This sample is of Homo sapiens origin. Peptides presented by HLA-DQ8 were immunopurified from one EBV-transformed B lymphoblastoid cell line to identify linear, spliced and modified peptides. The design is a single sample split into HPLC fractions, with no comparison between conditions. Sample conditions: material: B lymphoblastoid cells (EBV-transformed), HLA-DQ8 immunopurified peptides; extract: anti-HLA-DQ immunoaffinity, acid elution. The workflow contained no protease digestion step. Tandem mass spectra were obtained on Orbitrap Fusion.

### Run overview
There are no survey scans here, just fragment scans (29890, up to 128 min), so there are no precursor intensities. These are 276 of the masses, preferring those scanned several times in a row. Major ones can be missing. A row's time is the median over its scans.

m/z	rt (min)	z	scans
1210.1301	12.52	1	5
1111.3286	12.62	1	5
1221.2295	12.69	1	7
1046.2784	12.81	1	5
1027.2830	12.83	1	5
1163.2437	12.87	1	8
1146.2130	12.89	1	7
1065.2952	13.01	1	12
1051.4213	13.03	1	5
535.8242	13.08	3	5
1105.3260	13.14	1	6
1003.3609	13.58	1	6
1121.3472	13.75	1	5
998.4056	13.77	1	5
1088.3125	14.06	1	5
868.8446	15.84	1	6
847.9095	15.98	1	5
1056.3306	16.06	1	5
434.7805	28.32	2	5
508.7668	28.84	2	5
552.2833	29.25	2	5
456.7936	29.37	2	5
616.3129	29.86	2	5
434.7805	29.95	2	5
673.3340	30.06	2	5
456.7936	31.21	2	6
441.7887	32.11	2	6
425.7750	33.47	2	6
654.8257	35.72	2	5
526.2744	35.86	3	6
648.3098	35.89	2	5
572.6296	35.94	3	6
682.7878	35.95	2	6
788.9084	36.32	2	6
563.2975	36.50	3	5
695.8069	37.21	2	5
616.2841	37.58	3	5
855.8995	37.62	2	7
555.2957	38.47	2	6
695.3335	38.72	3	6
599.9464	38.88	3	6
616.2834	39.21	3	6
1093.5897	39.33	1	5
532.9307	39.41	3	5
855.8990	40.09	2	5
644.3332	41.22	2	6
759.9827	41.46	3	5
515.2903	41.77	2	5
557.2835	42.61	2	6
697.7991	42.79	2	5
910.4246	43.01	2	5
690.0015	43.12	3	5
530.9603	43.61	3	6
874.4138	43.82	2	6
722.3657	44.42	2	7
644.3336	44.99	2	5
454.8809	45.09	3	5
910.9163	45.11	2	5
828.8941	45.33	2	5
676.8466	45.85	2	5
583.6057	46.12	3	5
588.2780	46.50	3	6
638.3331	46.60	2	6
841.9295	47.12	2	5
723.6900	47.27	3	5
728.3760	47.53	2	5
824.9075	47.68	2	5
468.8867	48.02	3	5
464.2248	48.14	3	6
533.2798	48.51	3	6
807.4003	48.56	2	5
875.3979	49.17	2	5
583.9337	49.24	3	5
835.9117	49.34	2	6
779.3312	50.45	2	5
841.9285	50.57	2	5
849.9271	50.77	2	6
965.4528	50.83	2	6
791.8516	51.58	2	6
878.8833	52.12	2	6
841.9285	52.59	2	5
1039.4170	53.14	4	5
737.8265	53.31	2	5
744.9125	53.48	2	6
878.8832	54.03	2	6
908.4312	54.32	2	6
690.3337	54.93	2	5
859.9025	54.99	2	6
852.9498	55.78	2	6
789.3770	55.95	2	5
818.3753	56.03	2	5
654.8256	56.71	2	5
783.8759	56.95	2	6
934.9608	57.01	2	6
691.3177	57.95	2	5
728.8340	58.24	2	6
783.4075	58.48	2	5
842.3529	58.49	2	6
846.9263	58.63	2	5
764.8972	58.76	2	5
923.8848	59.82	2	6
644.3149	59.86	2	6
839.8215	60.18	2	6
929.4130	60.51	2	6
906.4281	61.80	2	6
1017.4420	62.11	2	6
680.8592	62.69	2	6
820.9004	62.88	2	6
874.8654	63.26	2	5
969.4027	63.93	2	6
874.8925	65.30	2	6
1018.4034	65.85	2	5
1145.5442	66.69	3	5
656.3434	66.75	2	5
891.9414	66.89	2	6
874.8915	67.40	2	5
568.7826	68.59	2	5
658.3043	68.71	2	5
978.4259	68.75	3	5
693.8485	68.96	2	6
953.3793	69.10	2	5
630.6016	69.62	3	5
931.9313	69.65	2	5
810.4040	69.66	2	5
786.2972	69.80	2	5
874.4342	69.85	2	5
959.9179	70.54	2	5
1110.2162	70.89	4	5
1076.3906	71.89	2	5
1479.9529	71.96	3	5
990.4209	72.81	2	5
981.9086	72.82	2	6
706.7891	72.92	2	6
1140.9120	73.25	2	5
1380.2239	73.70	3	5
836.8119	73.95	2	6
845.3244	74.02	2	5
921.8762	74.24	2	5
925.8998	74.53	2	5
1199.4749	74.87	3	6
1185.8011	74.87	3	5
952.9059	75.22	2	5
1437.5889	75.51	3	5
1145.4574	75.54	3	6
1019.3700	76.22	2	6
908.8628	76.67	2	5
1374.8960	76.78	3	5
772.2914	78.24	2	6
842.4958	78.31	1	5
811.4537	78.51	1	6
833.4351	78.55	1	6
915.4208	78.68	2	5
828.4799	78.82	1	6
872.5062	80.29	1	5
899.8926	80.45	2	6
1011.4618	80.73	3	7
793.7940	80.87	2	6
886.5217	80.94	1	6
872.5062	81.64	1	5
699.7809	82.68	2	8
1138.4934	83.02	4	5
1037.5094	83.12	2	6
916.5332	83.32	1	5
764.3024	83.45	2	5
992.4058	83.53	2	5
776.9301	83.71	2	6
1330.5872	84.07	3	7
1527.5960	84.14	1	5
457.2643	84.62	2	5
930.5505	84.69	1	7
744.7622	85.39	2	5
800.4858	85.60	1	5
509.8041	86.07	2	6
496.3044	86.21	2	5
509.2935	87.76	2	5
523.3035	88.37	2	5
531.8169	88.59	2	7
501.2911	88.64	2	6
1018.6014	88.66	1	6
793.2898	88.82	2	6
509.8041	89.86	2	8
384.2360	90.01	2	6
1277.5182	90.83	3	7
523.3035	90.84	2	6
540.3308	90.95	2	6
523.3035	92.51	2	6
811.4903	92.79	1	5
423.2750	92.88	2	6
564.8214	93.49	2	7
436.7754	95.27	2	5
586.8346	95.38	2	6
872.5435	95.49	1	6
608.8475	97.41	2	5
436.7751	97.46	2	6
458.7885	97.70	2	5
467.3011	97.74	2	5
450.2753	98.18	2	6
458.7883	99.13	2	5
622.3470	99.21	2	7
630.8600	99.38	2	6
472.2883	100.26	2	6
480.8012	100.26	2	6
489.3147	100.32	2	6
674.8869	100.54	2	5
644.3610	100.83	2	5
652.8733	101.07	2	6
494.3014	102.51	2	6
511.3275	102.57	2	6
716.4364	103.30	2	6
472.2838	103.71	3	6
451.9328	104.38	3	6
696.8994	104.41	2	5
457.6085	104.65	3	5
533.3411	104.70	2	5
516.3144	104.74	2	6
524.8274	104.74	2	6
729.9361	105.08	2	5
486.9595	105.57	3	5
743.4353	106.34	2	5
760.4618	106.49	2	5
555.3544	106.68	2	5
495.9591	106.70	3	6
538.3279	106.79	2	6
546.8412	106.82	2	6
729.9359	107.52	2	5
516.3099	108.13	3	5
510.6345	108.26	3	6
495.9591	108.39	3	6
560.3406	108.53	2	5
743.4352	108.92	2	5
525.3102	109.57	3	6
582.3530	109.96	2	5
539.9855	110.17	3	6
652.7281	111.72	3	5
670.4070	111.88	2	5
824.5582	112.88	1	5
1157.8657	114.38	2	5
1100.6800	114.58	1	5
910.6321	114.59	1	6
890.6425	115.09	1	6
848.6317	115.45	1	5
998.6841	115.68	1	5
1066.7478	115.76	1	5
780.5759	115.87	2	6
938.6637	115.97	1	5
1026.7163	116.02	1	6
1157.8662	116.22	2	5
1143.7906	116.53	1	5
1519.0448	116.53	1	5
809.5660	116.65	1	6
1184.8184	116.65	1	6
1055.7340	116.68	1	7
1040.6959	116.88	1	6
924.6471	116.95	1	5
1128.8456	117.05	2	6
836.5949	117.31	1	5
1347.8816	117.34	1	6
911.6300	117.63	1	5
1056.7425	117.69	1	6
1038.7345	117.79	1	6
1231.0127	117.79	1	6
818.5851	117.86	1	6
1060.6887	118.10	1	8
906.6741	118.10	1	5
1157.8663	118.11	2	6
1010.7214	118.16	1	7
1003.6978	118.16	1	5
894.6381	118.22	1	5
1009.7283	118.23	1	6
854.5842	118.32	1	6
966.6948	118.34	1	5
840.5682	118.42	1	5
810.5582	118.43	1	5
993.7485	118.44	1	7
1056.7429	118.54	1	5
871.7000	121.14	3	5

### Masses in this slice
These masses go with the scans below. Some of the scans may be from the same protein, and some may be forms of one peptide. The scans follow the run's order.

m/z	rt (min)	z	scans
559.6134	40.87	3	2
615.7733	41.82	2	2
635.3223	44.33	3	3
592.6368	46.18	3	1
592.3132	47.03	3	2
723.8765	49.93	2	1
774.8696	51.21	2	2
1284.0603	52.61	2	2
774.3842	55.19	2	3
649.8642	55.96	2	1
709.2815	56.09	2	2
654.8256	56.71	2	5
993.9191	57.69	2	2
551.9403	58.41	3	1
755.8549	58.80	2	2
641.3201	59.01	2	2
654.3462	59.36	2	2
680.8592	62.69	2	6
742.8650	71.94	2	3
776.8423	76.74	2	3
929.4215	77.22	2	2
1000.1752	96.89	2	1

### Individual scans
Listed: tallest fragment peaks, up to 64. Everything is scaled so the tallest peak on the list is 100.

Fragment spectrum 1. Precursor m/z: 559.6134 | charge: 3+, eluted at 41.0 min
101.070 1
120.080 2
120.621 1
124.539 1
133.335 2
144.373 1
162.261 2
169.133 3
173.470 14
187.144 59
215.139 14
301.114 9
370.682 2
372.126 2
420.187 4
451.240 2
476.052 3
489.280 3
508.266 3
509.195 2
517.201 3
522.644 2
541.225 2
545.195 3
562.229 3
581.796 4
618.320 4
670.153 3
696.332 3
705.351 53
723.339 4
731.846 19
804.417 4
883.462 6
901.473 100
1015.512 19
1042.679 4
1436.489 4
Interpretation: TLADNFNPVSEERGK, very high, 99%
From: Cation-dependent mannose-6-phosphate receptor (M6PR, P20645)
Identified fragments:
| m/z | ion |
|---|---|
| 901.473 | y8 |
| 187.144 | a2 |
| 705.351 | y6 |
| 731.846 | y13²⁺ |
| 1015.512 | y9 |
| 215.139 | b2 |
| 301.114 | int(ADN) |
| 883.462 | y8-H2O |
| 723.339 | y13-NH3²⁺ |
| 618.320 | y5 |
| 804.417 | y7 |
| 581.796 | y10²⁺ |
| 696.332 | y12²⁺ |
| 489.280 | y4 |
| 508.266 | y9²⁺ |
| 451.240 | y8²⁺ |
| 120.080 | imm(F) |

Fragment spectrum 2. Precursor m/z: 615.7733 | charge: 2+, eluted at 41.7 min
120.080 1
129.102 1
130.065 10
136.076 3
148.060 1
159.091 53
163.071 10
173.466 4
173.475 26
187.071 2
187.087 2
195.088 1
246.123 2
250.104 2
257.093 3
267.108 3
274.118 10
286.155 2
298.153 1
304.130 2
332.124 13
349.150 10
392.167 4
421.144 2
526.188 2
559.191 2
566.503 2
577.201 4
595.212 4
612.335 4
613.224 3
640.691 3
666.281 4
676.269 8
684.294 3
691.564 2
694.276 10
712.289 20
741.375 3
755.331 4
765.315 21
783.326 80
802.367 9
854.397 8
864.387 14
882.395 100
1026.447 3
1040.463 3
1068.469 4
Interpretation: EHGDSSVAVWSG, very high, 99%
From: L-lactate dehydrogenase B chain (LDHB, P07195)
Identified fragments:
| m/z | ion |
|---|---|
| 882.395 | b9 |
| 783.326 | b8 |
| 159.091 | imm(W) |
| 765.315 | b8-H2O |
| 712.289 | b7 |
| 864.387 | b9-H2O |
| 163.071 | y2 |
| 274.118 | int(WS) |
| 349.150 | y3 |
| 694.276 | b7-H2O |
| 854.397 | a9 |
| 1068.469 | b10 |
| 755.331 | a8 |
| 392.167 | b8²⁺ |
| 595.212 | b6-H2O |
| 684.294 | a7 |
| 613.224 | b6 |
| 267.108 | b2 |
| 526.188 | b5 |
| 421.144 | b4-H2O |
| 286.155 | int(VW) |
| 246.123 | int(WS-CO) |
| 195.088 | int(HG) |

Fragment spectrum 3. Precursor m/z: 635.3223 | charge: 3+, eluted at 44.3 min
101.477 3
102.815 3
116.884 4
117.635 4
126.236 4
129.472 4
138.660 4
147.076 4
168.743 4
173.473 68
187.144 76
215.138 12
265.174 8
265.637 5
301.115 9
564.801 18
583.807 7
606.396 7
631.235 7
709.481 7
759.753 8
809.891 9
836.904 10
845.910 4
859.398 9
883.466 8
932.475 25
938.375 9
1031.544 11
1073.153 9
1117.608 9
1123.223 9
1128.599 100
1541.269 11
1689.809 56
Against scan 1, the neutral mass is about 227.13 Da heavier. Shared peaks include scan 1's b2. Shifted by that mass, divided by the ion's charge: scan 1's y6 to 932.475 (y8 here), y7 to 1031.544 (y9 here), y8 to 1128.599 (y10 here), y8²⁺ to 564.801 (y10²⁺ here), y12²⁺ to 809.891 (y14²⁺ here).
Interpretation: TLADNFNPVSEERGKVQ, high, 90%
From: Cation-dependent mannose-6-phosphate receptor (M6PR, P20645)
Identified fragments:
| m/z | ion |
|---|---|
| 1128.599 | y10 |
| 187.144 | a2 |
| 1689.809 | y15 |
| 932.475 | y8 |
| 564.801 | y10²⁺ |
| 215.138 | b2 |
| 1031.544 | y9 |
| 836.904 | y15-NH3²⁺ |
| 809.891 | y14²⁺ |
| 301.115 | int(ADN) |
| 147.076 | y1 |

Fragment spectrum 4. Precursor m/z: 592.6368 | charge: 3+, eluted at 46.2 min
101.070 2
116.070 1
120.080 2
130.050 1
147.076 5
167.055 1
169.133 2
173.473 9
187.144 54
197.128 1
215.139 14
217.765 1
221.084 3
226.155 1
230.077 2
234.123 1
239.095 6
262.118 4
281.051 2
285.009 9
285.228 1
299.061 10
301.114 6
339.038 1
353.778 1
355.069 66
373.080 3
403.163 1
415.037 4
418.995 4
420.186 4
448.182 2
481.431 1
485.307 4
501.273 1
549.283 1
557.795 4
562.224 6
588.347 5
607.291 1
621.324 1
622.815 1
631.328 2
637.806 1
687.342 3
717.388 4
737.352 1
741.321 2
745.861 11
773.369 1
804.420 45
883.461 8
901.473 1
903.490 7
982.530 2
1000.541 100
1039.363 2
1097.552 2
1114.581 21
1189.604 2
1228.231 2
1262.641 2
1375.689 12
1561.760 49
Against scan 1, the neutral mass is about 99.07 Da heavier. Shared peaks include that scan's b2. Shifted by that mass: that scan's y4 to 588.347 (y5 here), y5 to 717.388 (y6 here), y6 to 804.420 (y7 here), y7 to 903.490 (y8 here), y8 to 1000.541 (y9 here).
Interpretation: TLADNFNPVSEERGKV, very high, 99%
From: Cation-dependent mannose-6-phosphate receptor (M6PR, P20645)
Identified fragments:
| m/z | ion |
|---|---|
| 1000.541 | y9 |
| 187.144 | a2 |
| 1561.760 | y14 |
| 804.420 | y7 |
| 1114.581 | y10 |
| 215.139 | b2 |
| 1375.689 | y12 |
| 745.861 | y13²⁺ |
| 903.490 | y8 |
| 301.114 | int(ADN) |
| 588.347 | y5 |
| 717.388 | y6 |
| 557.795 | y10²⁺ |
| 262.118 | int(NF) |
| 1097.552 | y10-NH3 |
| 982.530 | y9-H2O |
| 120.080 | imm(F) |
| 230.077 | int(DN) |
| 448.182 | int(ADNF) |
| 631.328 | y11²⁺ |
| 737.352 | b13²⁺ |
| 197.128 | b2-H2O |
| 234.123 | int(NF-CO) |
| 549.283 | y10-NH3²⁺ |
| 622.815 | y11-NH3²⁺ |

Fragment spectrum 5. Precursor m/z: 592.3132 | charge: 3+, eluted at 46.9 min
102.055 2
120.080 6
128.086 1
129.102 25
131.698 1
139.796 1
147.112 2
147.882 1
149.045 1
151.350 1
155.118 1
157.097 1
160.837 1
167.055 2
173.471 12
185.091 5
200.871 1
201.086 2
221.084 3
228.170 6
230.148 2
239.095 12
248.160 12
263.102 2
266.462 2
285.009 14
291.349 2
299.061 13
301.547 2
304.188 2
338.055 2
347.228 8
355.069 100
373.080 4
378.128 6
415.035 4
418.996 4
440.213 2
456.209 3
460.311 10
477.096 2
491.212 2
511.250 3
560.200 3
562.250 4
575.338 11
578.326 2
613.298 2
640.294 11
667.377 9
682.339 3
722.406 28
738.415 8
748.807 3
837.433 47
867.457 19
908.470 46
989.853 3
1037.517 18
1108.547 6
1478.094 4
Interpretation: VKPSPSAAEADFDIVTK, very high, 99%
From: Tax1-binding protein 1 (TAX1BP1, Q86VP1)
Identified fragments:
| m/z | ion |
|---|---|
| 837.433 | y7 |
| 908.470 | y8 |
| 722.406 | y6 |
| 129.102 | y1-H2O |
| 867.457 | b9 |
| 1037.517 | y9 |
| 248.160 | y2 |
| 575.338 | y5 |
| 460.311 | y4 |
| 667.377 | b7 |
| 347.228 | y3 |
| 738.415 | b8 |
| 378.128 | int(DFD) |
| 120.080 | imm(F) |
| 228.170 | b2 |
| 1108.547 | y10 |
| 185.091 | int(PS) |
| 682.339 | y13²⁺ |
| 456.209 | int(PSAAE) |
| 511.250 | int(PSPSAA) |
| 440.213 | int(PSPSA) |
| 147.112 | y1 |
| 491.212 | int(DFDI) |
| 201.086 | int(AE) |
| 102.055 | imm(E) |
| 578.326 | b6-H2O |
| 230.148 | y2-H2O |
| 263.102 | int(DF) |
| 157.097 | int(PS-CO) |

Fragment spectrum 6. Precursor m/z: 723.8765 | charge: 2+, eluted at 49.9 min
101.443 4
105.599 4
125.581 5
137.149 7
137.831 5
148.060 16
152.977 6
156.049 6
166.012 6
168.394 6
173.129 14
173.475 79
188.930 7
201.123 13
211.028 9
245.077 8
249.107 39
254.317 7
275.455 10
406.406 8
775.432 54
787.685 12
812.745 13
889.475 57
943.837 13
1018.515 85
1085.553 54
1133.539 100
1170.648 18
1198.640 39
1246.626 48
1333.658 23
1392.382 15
Interpretation: ISLDENGTRVITE, very high, 99%
From: E3 ubiquitin-protein ligase RNF213 (RNF213, Q63HN8)
Identified fragments:
| m/z | ion |
|---|---|
| 1133.539 | y10 |
| 1018.515 | y9 |
| 889.475 | y8 |
| 1085.553 | b10 |
| 775.432 | y7 |
| 1246.626 | y11 |
| 1198.640 | b11 |
| 249.107 | y2 |
| 1333.658 | y12 |
| 1170.648 | a11 |
| 148.060 | y1 |
| 173.129 | a2 |
| 201.123 | b2 |
| 245.077 | int(DE) |

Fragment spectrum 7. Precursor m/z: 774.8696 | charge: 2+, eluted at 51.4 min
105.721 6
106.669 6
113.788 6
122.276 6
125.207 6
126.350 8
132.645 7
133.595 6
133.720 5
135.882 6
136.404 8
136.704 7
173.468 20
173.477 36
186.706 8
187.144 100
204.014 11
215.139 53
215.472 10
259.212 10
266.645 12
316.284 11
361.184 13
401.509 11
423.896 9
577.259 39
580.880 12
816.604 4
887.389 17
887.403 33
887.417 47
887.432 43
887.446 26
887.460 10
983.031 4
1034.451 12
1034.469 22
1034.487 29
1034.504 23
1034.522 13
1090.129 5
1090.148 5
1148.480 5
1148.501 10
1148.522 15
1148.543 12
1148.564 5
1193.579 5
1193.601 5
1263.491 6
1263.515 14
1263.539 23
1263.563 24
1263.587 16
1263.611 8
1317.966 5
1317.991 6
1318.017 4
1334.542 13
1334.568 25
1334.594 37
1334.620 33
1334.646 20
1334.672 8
Relative to scan 1, the neutral mass is about 128.09 Da lighter. Recurring here: scan 1's b2. Moved by the same mass: scan 1's y4 to 361.184 (y3 here), y6 to 577.259 (y5 here), y9 to 887.417 (y8 here).
Interpretation: TLADNFNPVSEERG, very high, 99%
From: Cation-dependent mannose-6-phosphate receptor (M6PR, P20645)
Identified fragments:
| m/z | ion |
|---|---|
| 187.144 | a2 |
| 215.139 | b2 |
| 887.417 | y8 |
| 577.259 | y5 |
| 1334.594 | y12 |
| 1034.487 | y9 |
| 1263.563 | y11 |
| 361.184 | y3 |
| 1148.543 | y10 |

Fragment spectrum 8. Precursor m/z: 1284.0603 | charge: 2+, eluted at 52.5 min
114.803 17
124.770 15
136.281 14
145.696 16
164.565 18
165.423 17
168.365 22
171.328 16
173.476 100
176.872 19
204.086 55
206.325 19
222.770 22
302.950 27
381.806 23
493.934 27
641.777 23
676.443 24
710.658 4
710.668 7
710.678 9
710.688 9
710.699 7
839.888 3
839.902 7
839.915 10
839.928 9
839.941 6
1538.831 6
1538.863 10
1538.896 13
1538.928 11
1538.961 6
Interpretation: unknown

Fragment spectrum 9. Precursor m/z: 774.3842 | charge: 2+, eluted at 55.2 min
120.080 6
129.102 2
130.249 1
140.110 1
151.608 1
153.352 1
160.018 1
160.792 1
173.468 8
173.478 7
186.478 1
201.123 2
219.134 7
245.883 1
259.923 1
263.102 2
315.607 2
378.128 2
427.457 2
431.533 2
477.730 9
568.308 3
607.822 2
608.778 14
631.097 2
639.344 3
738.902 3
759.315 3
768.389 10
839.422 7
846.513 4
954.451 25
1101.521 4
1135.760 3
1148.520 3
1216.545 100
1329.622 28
Interpretation: KPSPSAAEADFDIVT, very high, 99%
From: Tax1-binding protein 1 (TAX1BP1, Q86VP1)
Identified fragments:
| m/z | ion |
|---|---|
| 1216.545 | b12 |
| 1329.622 | b13 |
| 954.451 | b10 |
| 608.778 | b12²⁺ |
| 768.389 | b8 |
| 477.730 | b10²⁺ |
| 219.134 | y2 |
| 839.422 | b9 |
| 120.080 | imm(F) |
| 1101.521 | b11 |
| 568.308 | b6 |
| 639.344 | b7 |
| 263.102 | int(DF) |
| 378.128 | int(DFD) |
| 201.123 | y2-H2O |

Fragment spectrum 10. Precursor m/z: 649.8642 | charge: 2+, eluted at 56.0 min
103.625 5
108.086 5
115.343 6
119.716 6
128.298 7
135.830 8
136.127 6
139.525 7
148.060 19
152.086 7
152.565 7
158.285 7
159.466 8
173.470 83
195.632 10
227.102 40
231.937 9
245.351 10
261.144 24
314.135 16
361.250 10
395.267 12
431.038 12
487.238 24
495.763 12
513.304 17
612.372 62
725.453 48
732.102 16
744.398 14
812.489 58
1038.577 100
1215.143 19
Interpretation: KEIAAVISPELE, very high, 98%
From: E3 ubiquitin-protein ligase RNF213 (RNF213, Q63HN8)
Identified fragments:
| m/z | ion |
|---|---|
| 1038.577 | b10 |
| 612.372 | b6 |
| 812.489 | b8 |
| 725.453 | b7 |
| 227.102 | int(PE) |
| 261.144 | y2 |
| 487.238 | y4 |
| 148.060 | y1 |
| 513.304 | b5 |
| 314.135 | int(SPE) |

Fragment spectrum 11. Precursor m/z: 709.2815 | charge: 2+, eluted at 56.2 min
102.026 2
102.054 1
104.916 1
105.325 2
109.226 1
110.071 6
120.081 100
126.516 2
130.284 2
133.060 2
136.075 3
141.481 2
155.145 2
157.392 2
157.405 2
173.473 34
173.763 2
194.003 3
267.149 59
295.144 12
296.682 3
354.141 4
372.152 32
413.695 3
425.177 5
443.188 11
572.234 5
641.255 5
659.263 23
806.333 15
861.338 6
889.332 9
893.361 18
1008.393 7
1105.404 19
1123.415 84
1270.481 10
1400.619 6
Interpretation: FFDDSFSEAHSE, very high, 99%
From: Protein disulfide-isomerase A3 (PDIA3, P30101)
Identified fragments:
| m/z | ion |
|---|---|
| 120.081 | imm(F) |
| 1123.415 | y10 |
| 267.149 | a2 |
| 372.152 | y3 |
| 659.263 | y6 |
| 1105.404 | y10-H2O |
| 893.361 | y8 |
| 806.333 | y7 |
| 295.144 | b2 |
| 443.188 | y4 |
| 1008.393 | y9 |
| 110.071 | imm(H) |
| 572.234 | y5 |
| 425.177 | y4-H2O |
| 641.255 | y6-H2O |
| 354.141 | y3-H2O |
| 102.054 | imm(E) |

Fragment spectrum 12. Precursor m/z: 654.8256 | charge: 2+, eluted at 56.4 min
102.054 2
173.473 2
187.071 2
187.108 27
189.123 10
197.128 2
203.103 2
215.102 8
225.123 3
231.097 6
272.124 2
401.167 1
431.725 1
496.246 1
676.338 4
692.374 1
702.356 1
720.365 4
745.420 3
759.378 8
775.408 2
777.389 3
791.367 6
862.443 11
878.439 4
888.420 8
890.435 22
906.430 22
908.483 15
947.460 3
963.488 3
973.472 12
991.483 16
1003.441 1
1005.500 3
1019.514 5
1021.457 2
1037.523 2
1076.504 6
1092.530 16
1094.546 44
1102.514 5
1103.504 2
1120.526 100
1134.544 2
Interpretation: DVGEYRAVTELG, very high, 99%
From: HLA class II histocompatibility antigen, DR beta 5 chain (HLA-DRB5, Q30154) (or a close relative)
Identified fragments:
| m/z | ion |
|---|---|
| 1120.526 | b10 |
| 1094.546 | y10 |
| 187.108 | a2 |
| 890.435 | b8 |
| 991.483 | b9 |
| 1092.530 | a10 |
| 908.483 | y8 |
| 973.472 | b9-H2O |
| 862.443 | a8 |
| 189.123 | y2 |
| 215.102 | b2 |
| 791.367 | b7 |
| 231.097 | int(TE) |
| 1102.514 | b10-H2O |
| 1019.514 | y9-H2O |
| 963.488 | a9 |
| 745.420 | y7 |
| 102.054 | imm(E) |
| 1037.523 | y9 |
| 272.124 | b3 |
| 1103.504 | b10-NH3 |
| 203.103 | int(TE-CO) |
| 187.071 | int(GE) |
| 401.167 | b4 |
| 496.246 | b9²⁺ |

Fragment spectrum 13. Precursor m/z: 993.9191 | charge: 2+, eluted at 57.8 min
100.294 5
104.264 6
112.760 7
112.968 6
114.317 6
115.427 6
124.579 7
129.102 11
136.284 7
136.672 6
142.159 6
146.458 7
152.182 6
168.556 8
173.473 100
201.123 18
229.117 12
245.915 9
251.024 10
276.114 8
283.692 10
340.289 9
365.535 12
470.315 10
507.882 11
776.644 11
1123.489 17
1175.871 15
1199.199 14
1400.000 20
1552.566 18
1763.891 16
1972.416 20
Interpretation: no confident match

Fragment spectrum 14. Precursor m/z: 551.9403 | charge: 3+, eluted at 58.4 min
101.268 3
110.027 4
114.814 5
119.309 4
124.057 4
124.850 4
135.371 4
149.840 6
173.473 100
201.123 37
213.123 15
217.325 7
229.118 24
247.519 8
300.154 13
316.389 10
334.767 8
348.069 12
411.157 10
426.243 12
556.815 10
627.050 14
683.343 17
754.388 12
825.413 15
Interpretation: DLAIEASEAAEQGRPP, high, 90%
From: Importin subunit beta-1 (KPNB1, Q14974)
Identified fragments:
| m/z | ion |
|---|---|
| 201.123 | a2 |
| 229.118 | b2 |
| 683.343 | y6 |
| 213.123 | y2 |
| 825.413 | y8 |
| 300.154 | b3 |
| 754.388 | y7 |
| 426.243 | y4 |

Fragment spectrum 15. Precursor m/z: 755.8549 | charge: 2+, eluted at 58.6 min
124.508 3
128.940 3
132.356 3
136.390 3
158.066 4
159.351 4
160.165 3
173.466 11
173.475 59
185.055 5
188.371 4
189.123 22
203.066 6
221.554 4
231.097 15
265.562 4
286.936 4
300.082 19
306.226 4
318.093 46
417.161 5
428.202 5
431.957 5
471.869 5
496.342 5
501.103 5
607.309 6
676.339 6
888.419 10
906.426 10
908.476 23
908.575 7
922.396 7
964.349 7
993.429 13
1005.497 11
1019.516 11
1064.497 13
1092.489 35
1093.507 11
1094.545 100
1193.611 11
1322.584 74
Relative to scan 12, the neutral mass is about 202.06 Da heavier. Shared peaks include scan 12's y2, y8 and y10. Shifted by that mass: that scan's b2 to 417.161 (b4 here), b7 to 993.429 (b9 here), b8 to 1092.489 (b10 here), b10 to 1322.584 (b12 here).
Interpretation: DSDVGEYRAVTELG, very high, 99%
From: HLA class II histocompatibility antigen, DR beta 5 chain (HLA-DRB5, Q30154) (or a close relative)
Identified fragments:
| m/z | ion |
|---|---|
| 1094.545 | y10 |
| 1322.584 | b12 |
| 318.093 | b3 |
| 1092.489 | b10 |
| 908.476 | y8 |
| 189.123 | y2 |
| 300.082 | b3-H2O |
| 231.097 | int(TE) |
| 993.429 | b9 |
| 1064.497 | a10 |
| 1019.516 | y9-H2O |
| 1193.611 | y11 |
| 922.396 | b8 |
| 203.066 | b2 |
| 417.161 | b4 |
| 185.055 | b2-H2O |

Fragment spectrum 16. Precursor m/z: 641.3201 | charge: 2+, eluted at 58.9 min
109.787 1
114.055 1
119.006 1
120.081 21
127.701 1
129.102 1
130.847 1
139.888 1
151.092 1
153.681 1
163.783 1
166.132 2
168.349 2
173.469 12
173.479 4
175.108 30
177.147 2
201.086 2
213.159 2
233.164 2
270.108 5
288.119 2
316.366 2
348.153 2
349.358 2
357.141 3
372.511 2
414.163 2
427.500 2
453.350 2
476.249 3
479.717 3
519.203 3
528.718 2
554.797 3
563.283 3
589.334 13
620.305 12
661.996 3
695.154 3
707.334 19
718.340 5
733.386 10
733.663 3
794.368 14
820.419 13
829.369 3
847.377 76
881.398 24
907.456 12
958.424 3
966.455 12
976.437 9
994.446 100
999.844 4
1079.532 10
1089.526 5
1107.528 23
Interpretation: [Acetyl]-ASSSGSKAEFIVG, very high, 99%
From: Casein kinase I isoform alpha (CSNK1A1, P48729)
Identified fragments:
| m/z | ion |
|---|---|
| 994.446 | b10 |
| 847.377 | b9 |
| 175.108 | y2 |
| 1107.528 | b11 |
| 120.081 | imm(F) |
| 966.455 | a10 |
| 1079.532 | a11 |
| 976.437 | b10-H2O |
| 1089.526 | b11-H2O |
| 718.340 | b8 |
| 270.108 | b3-H2O |
| 476.249 | int(KAEF) |
| 519.203 | b6 |
| 829.369 | b9-H2O |
| 357.141 | b4-H2O |
| 201.086 | b2 |
| 414.163 | b5-H2O |
| 213.159 | int(IV) |
| 348.153 | int(AEF) |
| 288.119 | b3 |
| 114.055 | b1 |

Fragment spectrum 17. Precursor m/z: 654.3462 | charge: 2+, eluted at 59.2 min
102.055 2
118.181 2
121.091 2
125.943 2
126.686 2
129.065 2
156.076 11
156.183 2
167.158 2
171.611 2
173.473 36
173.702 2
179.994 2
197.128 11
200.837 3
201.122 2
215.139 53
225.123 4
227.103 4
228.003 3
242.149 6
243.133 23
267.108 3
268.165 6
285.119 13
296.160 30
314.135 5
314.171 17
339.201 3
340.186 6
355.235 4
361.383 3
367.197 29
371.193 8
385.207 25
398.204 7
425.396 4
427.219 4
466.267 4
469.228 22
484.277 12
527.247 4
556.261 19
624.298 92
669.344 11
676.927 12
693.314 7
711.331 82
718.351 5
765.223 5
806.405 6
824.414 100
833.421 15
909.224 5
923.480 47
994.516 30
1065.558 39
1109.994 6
Interpretation: EIAAVISPELEH, very high, 99%
From: E3 ubiquitin-protein ligase RNF213 (RNF213, Q63HN8)
Identified fragments:
| m/z | ion |
|---|---|
| 824.414 | y7 |
| 624.298 | y5 |
| 711.331 | y6 |
| 215.139 | a2 |
| 923.480 | y8 |
| 1065.558 | y10 |
| 994.516 | y9 |
| 296.160 | b3-H2O |
| 367.197 | b4-H2O |
| 385.207 | b4 |
| 243.133 | b2 |
| 469.228 | int(PELE) |
| 314.171 | b3 |
| 285.119 | y2 |
| 484.277 | b5 |
| 156.076 | y1 |
| 398.204 | y3 |
| 693.314 | y6-H2O |
| 806.405 | y7-H2O |
| 242.149 | int(AAV) |
| 340.186 | int(PEL) |
| 314.135 | int(SPE) |
| 527.247 | y4 |
| 355.235 | int(IAAV) |
| 427.219 | int(ISPE) |
| 227.103 | int(PE) |
| 466.267 | b5-H2O |
| 225.123 | b2-H2O |
| 267.108 | y2-H2O |
| 201.122 | int(IS) |
| 102.055 | a1 |

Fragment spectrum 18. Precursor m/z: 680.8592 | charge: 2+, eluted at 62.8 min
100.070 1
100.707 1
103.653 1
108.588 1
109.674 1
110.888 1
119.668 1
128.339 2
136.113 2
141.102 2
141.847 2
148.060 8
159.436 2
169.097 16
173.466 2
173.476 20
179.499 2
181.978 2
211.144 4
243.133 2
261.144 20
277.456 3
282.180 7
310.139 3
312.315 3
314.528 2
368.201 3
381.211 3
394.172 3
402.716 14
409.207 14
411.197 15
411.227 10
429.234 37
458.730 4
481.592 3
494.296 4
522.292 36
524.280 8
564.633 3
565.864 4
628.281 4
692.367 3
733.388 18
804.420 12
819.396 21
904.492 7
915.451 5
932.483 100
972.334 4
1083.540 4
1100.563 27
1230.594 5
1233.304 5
Interpretation: LPPDVPNAQPALE, very high, 99%
From: Complement decay-accelerating factor (CD55, P08174)
Identified fragments:
| m/z | ion |
|---|---|
| 932.483 | b9 |
| 429.234 | y4 |
| 522.292 | b5 |
| 1100.563 | b11 |
| 261.144 | y2 |
| 733.388 | b7 |
| 169.097 | int(PA) |
| 411.197 | int(PNAQ) |
| 409.207 | int(PPDV) |
| 804.420 | b8 |
| 411.227 | y4-H2O |
| 148.060 | y1 |
| 904.492 | a9 |
| 282.180 | int(PAL) |
| 915.451 | b9-NH3 |
| 1230.594 | y12-NH3 |
| 1083.540 | b11-NH3 |
| 211.144 | b2 |
| 494.296 | a5 |
| 310.139 | int(PPD) |
| 243.133 | y2-H2O |
| 141.102 | int(PA-CO) |

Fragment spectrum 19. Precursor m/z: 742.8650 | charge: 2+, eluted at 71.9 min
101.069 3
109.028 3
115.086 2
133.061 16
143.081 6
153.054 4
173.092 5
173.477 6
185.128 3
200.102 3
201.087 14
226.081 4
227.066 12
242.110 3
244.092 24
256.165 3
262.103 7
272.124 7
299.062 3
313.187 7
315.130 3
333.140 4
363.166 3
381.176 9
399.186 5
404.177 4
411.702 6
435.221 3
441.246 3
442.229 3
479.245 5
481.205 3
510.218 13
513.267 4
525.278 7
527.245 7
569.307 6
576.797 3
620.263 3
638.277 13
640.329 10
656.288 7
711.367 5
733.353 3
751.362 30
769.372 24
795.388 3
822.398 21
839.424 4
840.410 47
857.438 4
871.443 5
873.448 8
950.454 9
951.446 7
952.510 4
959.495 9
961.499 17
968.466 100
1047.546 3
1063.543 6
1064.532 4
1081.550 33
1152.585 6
Interpretation: EPTAEQLAQIAAEN, very high, 99%
From: Rho GDP-dissociation inhibitor 1 (ARHGDIA, P52565)
Identified fragments:
| m/z | ion |
|---|---|
| 968.466 | b9 |
| 840.410 | b8 |
| 1081.550 | b10 |
| 751.362 | b7-H2O |
| 244.092 | y2-H2O |
| 769.372 | b7 |
| 822.398 | b8-H2O |
| 133.061 | y1 |
| 201.087 | int(AE) |
| 638.277 | b6-H2O |
| 510.218 | b5-H2O |
| 640.329 | int(PTAEQL) |
| 950.454 | b9-H2O |
| 381.176 | b4-H2O |
| 262.103 | y2 |
| 527.245 | int(PTAEQ) |
| 313.187 | int(QLA) |
| 656.288 | b6 |
| 951.446 | b9-NH3 |
| 272.124 | int(AAE) |
| 143.081 | int(AA) |
| 1063.543 | b10-H2O |
| 1152.585 | b11 |
| 399.186 | b4 |
| 173.092 | int(TA) |
| 404.177 | y4 |
| 333.140 | y3 |
| 1064.532 | b10-NH3 |
| 441.246 | int(QLAQ) |
| 442.229 | int(AEQL) |
| 200.102 | int(AQ) |
| 315.130 | y3-H2O |
| 185.128 | int(LA) |
| 101.069 | imm(Q) |
| 256.165 | int(IAA) |
| 115.086 | int(AA-CO) |

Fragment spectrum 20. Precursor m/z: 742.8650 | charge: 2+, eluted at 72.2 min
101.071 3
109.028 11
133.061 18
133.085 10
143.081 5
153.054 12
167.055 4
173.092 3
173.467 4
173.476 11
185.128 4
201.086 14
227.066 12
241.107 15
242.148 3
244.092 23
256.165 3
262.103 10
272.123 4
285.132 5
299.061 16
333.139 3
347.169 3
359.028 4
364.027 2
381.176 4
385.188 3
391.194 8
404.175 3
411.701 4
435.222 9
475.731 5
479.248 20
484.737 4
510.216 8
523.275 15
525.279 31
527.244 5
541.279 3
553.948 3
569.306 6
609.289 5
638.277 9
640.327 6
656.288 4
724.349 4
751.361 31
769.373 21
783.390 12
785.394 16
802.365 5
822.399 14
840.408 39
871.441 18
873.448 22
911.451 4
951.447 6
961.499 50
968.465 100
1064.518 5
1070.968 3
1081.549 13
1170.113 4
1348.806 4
Same precursor as scan 19 and at about the same time. The peaks in common include scan 19's b7, b8, b9, b10, y1, y2, y3 and y4.
Interpretation: EPTAEQLAQIAAEN, very high, 99%
From: Rho GDP-dissociation inhibitor 1 (ARHGDIA, P52565)
Identified fragments:
| m/z | ion |
|---|---|
| 968.465 | b9 |
| 840.408 | b8 |
| 751.361 | b7-H2O |
| 244.092 | y2-H2O |
| 769.373 | b7 |
| 133.061 | y1 |
| 201.086 | int(AE) |
| 822.399 | b8-H2O |
| 1081.549 | b10 |
| 262.103 | y2 |
| 638.277 | b6-H2O |
| 510.216 | b5-H2O |
| 951.447 | b9-NH3 |
| 640.327 | int(PTAEQL) |
| 527.244 | int(PTAEQ) |
| 1064.518 | b10-NH3 |
| 143.081 | int(AA) |
| 185.128 | int(LA) |
| 272.123 | int(AAE) |
| 656.288 | b6 |
| 381.176 | b4-H2O |
| 404.175 | y4 |
| 256.165 | int(IAA) |
| 173.092 | int(TA) |
| 242.148 | int(QL) |
| 333.139 | y3 |
| 101.071 | imm(Q) |

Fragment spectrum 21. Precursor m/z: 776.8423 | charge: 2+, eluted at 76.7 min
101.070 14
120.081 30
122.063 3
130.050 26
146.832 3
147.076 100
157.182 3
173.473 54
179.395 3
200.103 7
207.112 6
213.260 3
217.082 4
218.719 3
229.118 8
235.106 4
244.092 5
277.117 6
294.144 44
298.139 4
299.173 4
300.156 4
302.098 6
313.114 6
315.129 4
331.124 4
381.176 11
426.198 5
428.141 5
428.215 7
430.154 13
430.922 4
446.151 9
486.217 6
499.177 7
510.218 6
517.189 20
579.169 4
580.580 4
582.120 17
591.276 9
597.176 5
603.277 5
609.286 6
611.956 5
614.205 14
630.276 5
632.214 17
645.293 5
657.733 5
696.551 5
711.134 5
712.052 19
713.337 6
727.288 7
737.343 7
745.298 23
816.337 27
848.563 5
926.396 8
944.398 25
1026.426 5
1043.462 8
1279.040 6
Interpretation: DSQDADLAQVESFQ, very high, 99%
From: C-type lectin domain family 2 member D (CLEC2D, Q9UHP7)
Identified fragments:
| m/z | ion |
|---|---|
| 147.076 | y1 |
| 294.144 | y2 |
| 120.081 | imm(F) |
| 816.337 | b8 |
| 130.050 | y1-NH3 |
| 944.398 | b9 |
| 745.298 | b7 |
| 517.189 | b5 |
| 632.214 | b6 |
| 101.070 | imm(Q) |
| 614.205 | b6-H2O |
| 430.154 | int(QDAD) |
| 381.176 | y3 |
| 446.151 | b4 |
| 591.276 | y5-H2O |
| 229.118 | int(DL) |
| 1043.462 | b10 |
| 737.343 | y6 |
| 499.177 | b5-H2O |
| 727.288 | b7-H2O |
| 428.215 | int(DLAQ) |
| 200.103 | int(AQ) |
| 510.218 | y4 |
| 277.117 | y2-NH3 |
| 302.098 | int(DAD) |
| 609.286 | y5 |
| 313.114 | b3-H2O |
| 207.112 | int(SF-CO) |
| 1026.426 | b10-NH3 |
| 428.141 | b4-H2O |
| 244.092 | int(QD) |
| 331.124 | b3 |
| 300.156 | int(ADL) |
| 217.082 | int(ES) |
| 299.173 | int(AQV) |
| 315.129 | int(QDA) |
| 235.106 | int(SF) |

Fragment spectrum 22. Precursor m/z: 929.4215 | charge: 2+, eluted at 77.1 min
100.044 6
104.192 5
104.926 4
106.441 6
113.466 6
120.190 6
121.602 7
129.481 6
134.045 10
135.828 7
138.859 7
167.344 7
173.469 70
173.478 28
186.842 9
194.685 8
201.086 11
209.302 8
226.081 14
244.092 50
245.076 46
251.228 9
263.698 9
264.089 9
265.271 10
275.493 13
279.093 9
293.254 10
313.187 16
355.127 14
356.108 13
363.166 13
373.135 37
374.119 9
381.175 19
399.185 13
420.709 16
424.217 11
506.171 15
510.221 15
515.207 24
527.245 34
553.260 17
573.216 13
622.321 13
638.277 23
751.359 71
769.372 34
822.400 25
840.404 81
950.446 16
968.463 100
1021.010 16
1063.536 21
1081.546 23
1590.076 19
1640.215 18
Compared with scan 19, the neutral mass is about 373.11 Da heavier. The peaks in common include that scan's b4, b7, b8, b9 and b10. Shifted by that mass: scan 19's y1 to 506.171 (y4 here).
Interpretation: EPTAEQLAQIAAENEED, high, 90%
From: Rho GDP-dissociation inhibitor 1 (ARHGDIA, P52565)
Identified fragments:
| m/z | ion |
|---|---|
| 968.463 | b9 |
| 840.404 | b8 |
| 751.359 | b7-H2O |
| 244.092 | int(EN) |
| 245.076 | y2-H2O |
| 373.135 | int(ENE) |
| 527.245 | int(PTAEQ) |
| 769.372 | b7 |
| 822.400 | b8-H2O |
| 1081.546 | b10 |
| 638.277 | b6-H2O |
| 1063.536 | b10-H2O |
| 381.175 | b4-H2O |
| 950.446 | b9-H2O |
| 313.187 | int(QLA) |
| 506.171 | y4 |
| 510.221 | b5-H2O |
| 226.081 | int(EN-H2O) |
| 399.185 | b4 |
| 201.086 | int(AE) |
| 134.045 | y1 |
| 374.119 | y3-H2O |

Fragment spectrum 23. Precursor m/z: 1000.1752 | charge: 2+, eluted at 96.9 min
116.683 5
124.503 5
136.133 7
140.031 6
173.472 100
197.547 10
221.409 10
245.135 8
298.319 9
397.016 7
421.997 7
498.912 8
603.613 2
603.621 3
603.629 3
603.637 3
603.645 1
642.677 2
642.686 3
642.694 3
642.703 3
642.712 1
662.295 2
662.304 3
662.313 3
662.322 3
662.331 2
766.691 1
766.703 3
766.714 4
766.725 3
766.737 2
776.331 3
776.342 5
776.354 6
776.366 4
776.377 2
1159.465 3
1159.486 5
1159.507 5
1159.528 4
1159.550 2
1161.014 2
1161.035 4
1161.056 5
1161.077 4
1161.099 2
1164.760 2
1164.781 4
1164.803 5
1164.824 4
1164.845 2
Interpretation: unidentified

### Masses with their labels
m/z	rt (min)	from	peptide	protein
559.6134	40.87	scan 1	TLADNFNPVSEERGK	M6PR
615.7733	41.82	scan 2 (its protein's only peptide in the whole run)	EHGDSSVAVWSG	LDHB (rests on one peptide)
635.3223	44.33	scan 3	TLADNFNPVSEERGKVQ	M6PR
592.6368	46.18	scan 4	TLADNFNPVSEERGKV	M6PR
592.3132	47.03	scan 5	VKPSPSAAEADFDIVTK	TAX1BP1
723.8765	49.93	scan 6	ISLDENGTRVITE	RNF213
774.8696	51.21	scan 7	TLADNFNPVSEERG	M6PR
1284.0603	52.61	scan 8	unassigned	-
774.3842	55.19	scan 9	KPSPSAAEADFDIVT	TAX1BP1
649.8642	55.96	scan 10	KEIAAVISPELE	RNF213
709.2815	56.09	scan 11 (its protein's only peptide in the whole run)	FFDDSFSEAHSE	PDIA3 (rests on one peptide)
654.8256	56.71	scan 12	DVGEYRAVTELG	HLA-DRB5 (or a close relative)
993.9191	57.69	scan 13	unassigned	-
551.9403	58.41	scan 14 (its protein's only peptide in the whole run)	DLAIEASEAAEQGRPP	KPNB1 (rests on one peptide)
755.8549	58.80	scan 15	DSDVGEYRAVTELG	HLA-DRB5 (or a close relative)
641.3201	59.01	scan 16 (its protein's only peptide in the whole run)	[Acetyl]-ASSSGSKAEFIVG	CSNK1A1 (rests on one peptide)
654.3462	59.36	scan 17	EIAAVISPELEH	RNF213
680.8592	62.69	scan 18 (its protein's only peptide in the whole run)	LPPDVPNAQPALE	CD55 (rests on one peptide)
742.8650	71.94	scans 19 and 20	EPTAEQLAQIAAEN	ARHGDIA
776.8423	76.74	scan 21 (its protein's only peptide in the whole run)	DSQDADLAQVESFQ	CLEC2D (rests on one peptide)
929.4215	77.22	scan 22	EPTAEQLAQIAAENEED	ARHGDIA
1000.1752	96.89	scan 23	unassigned	-

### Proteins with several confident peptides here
- Scans 1, 3, 4 and 7: 4 peptides of Cation-dependent mannose-6-phosphate receptor (M6PR, P20645). These scans cover residues 149-165 of its 277 residues.
- Scans 5 and 9: 2 peptides of Tax1-binding protein 1 (TAX1BP1, Q86VP1). These scans cover residues 505-521 of its 789 residues.
- Scans 6, 10 and 17: 3 peptides of E3 ubiquitin-protein ligase RNF213 (RNF213, Q63HN8). These scans cover residues 2605-2617 and 4679-4691 of its 5207 residues.
- Scans 12 and 15: 2 peptides of HLA class II histocompatibility antigen, DR beta 5 chain (HLA-DRB5, Q30154). These scans cover residues 70-83 of its 266 residues. Each could also come from a close relative.
- Scans 19, 20 and 22: 2 peptides of Rho GDP-dissociation inhibitor 1 (ARHGDIA, P52565). These scans cover residues 5-21 of its 204 residues.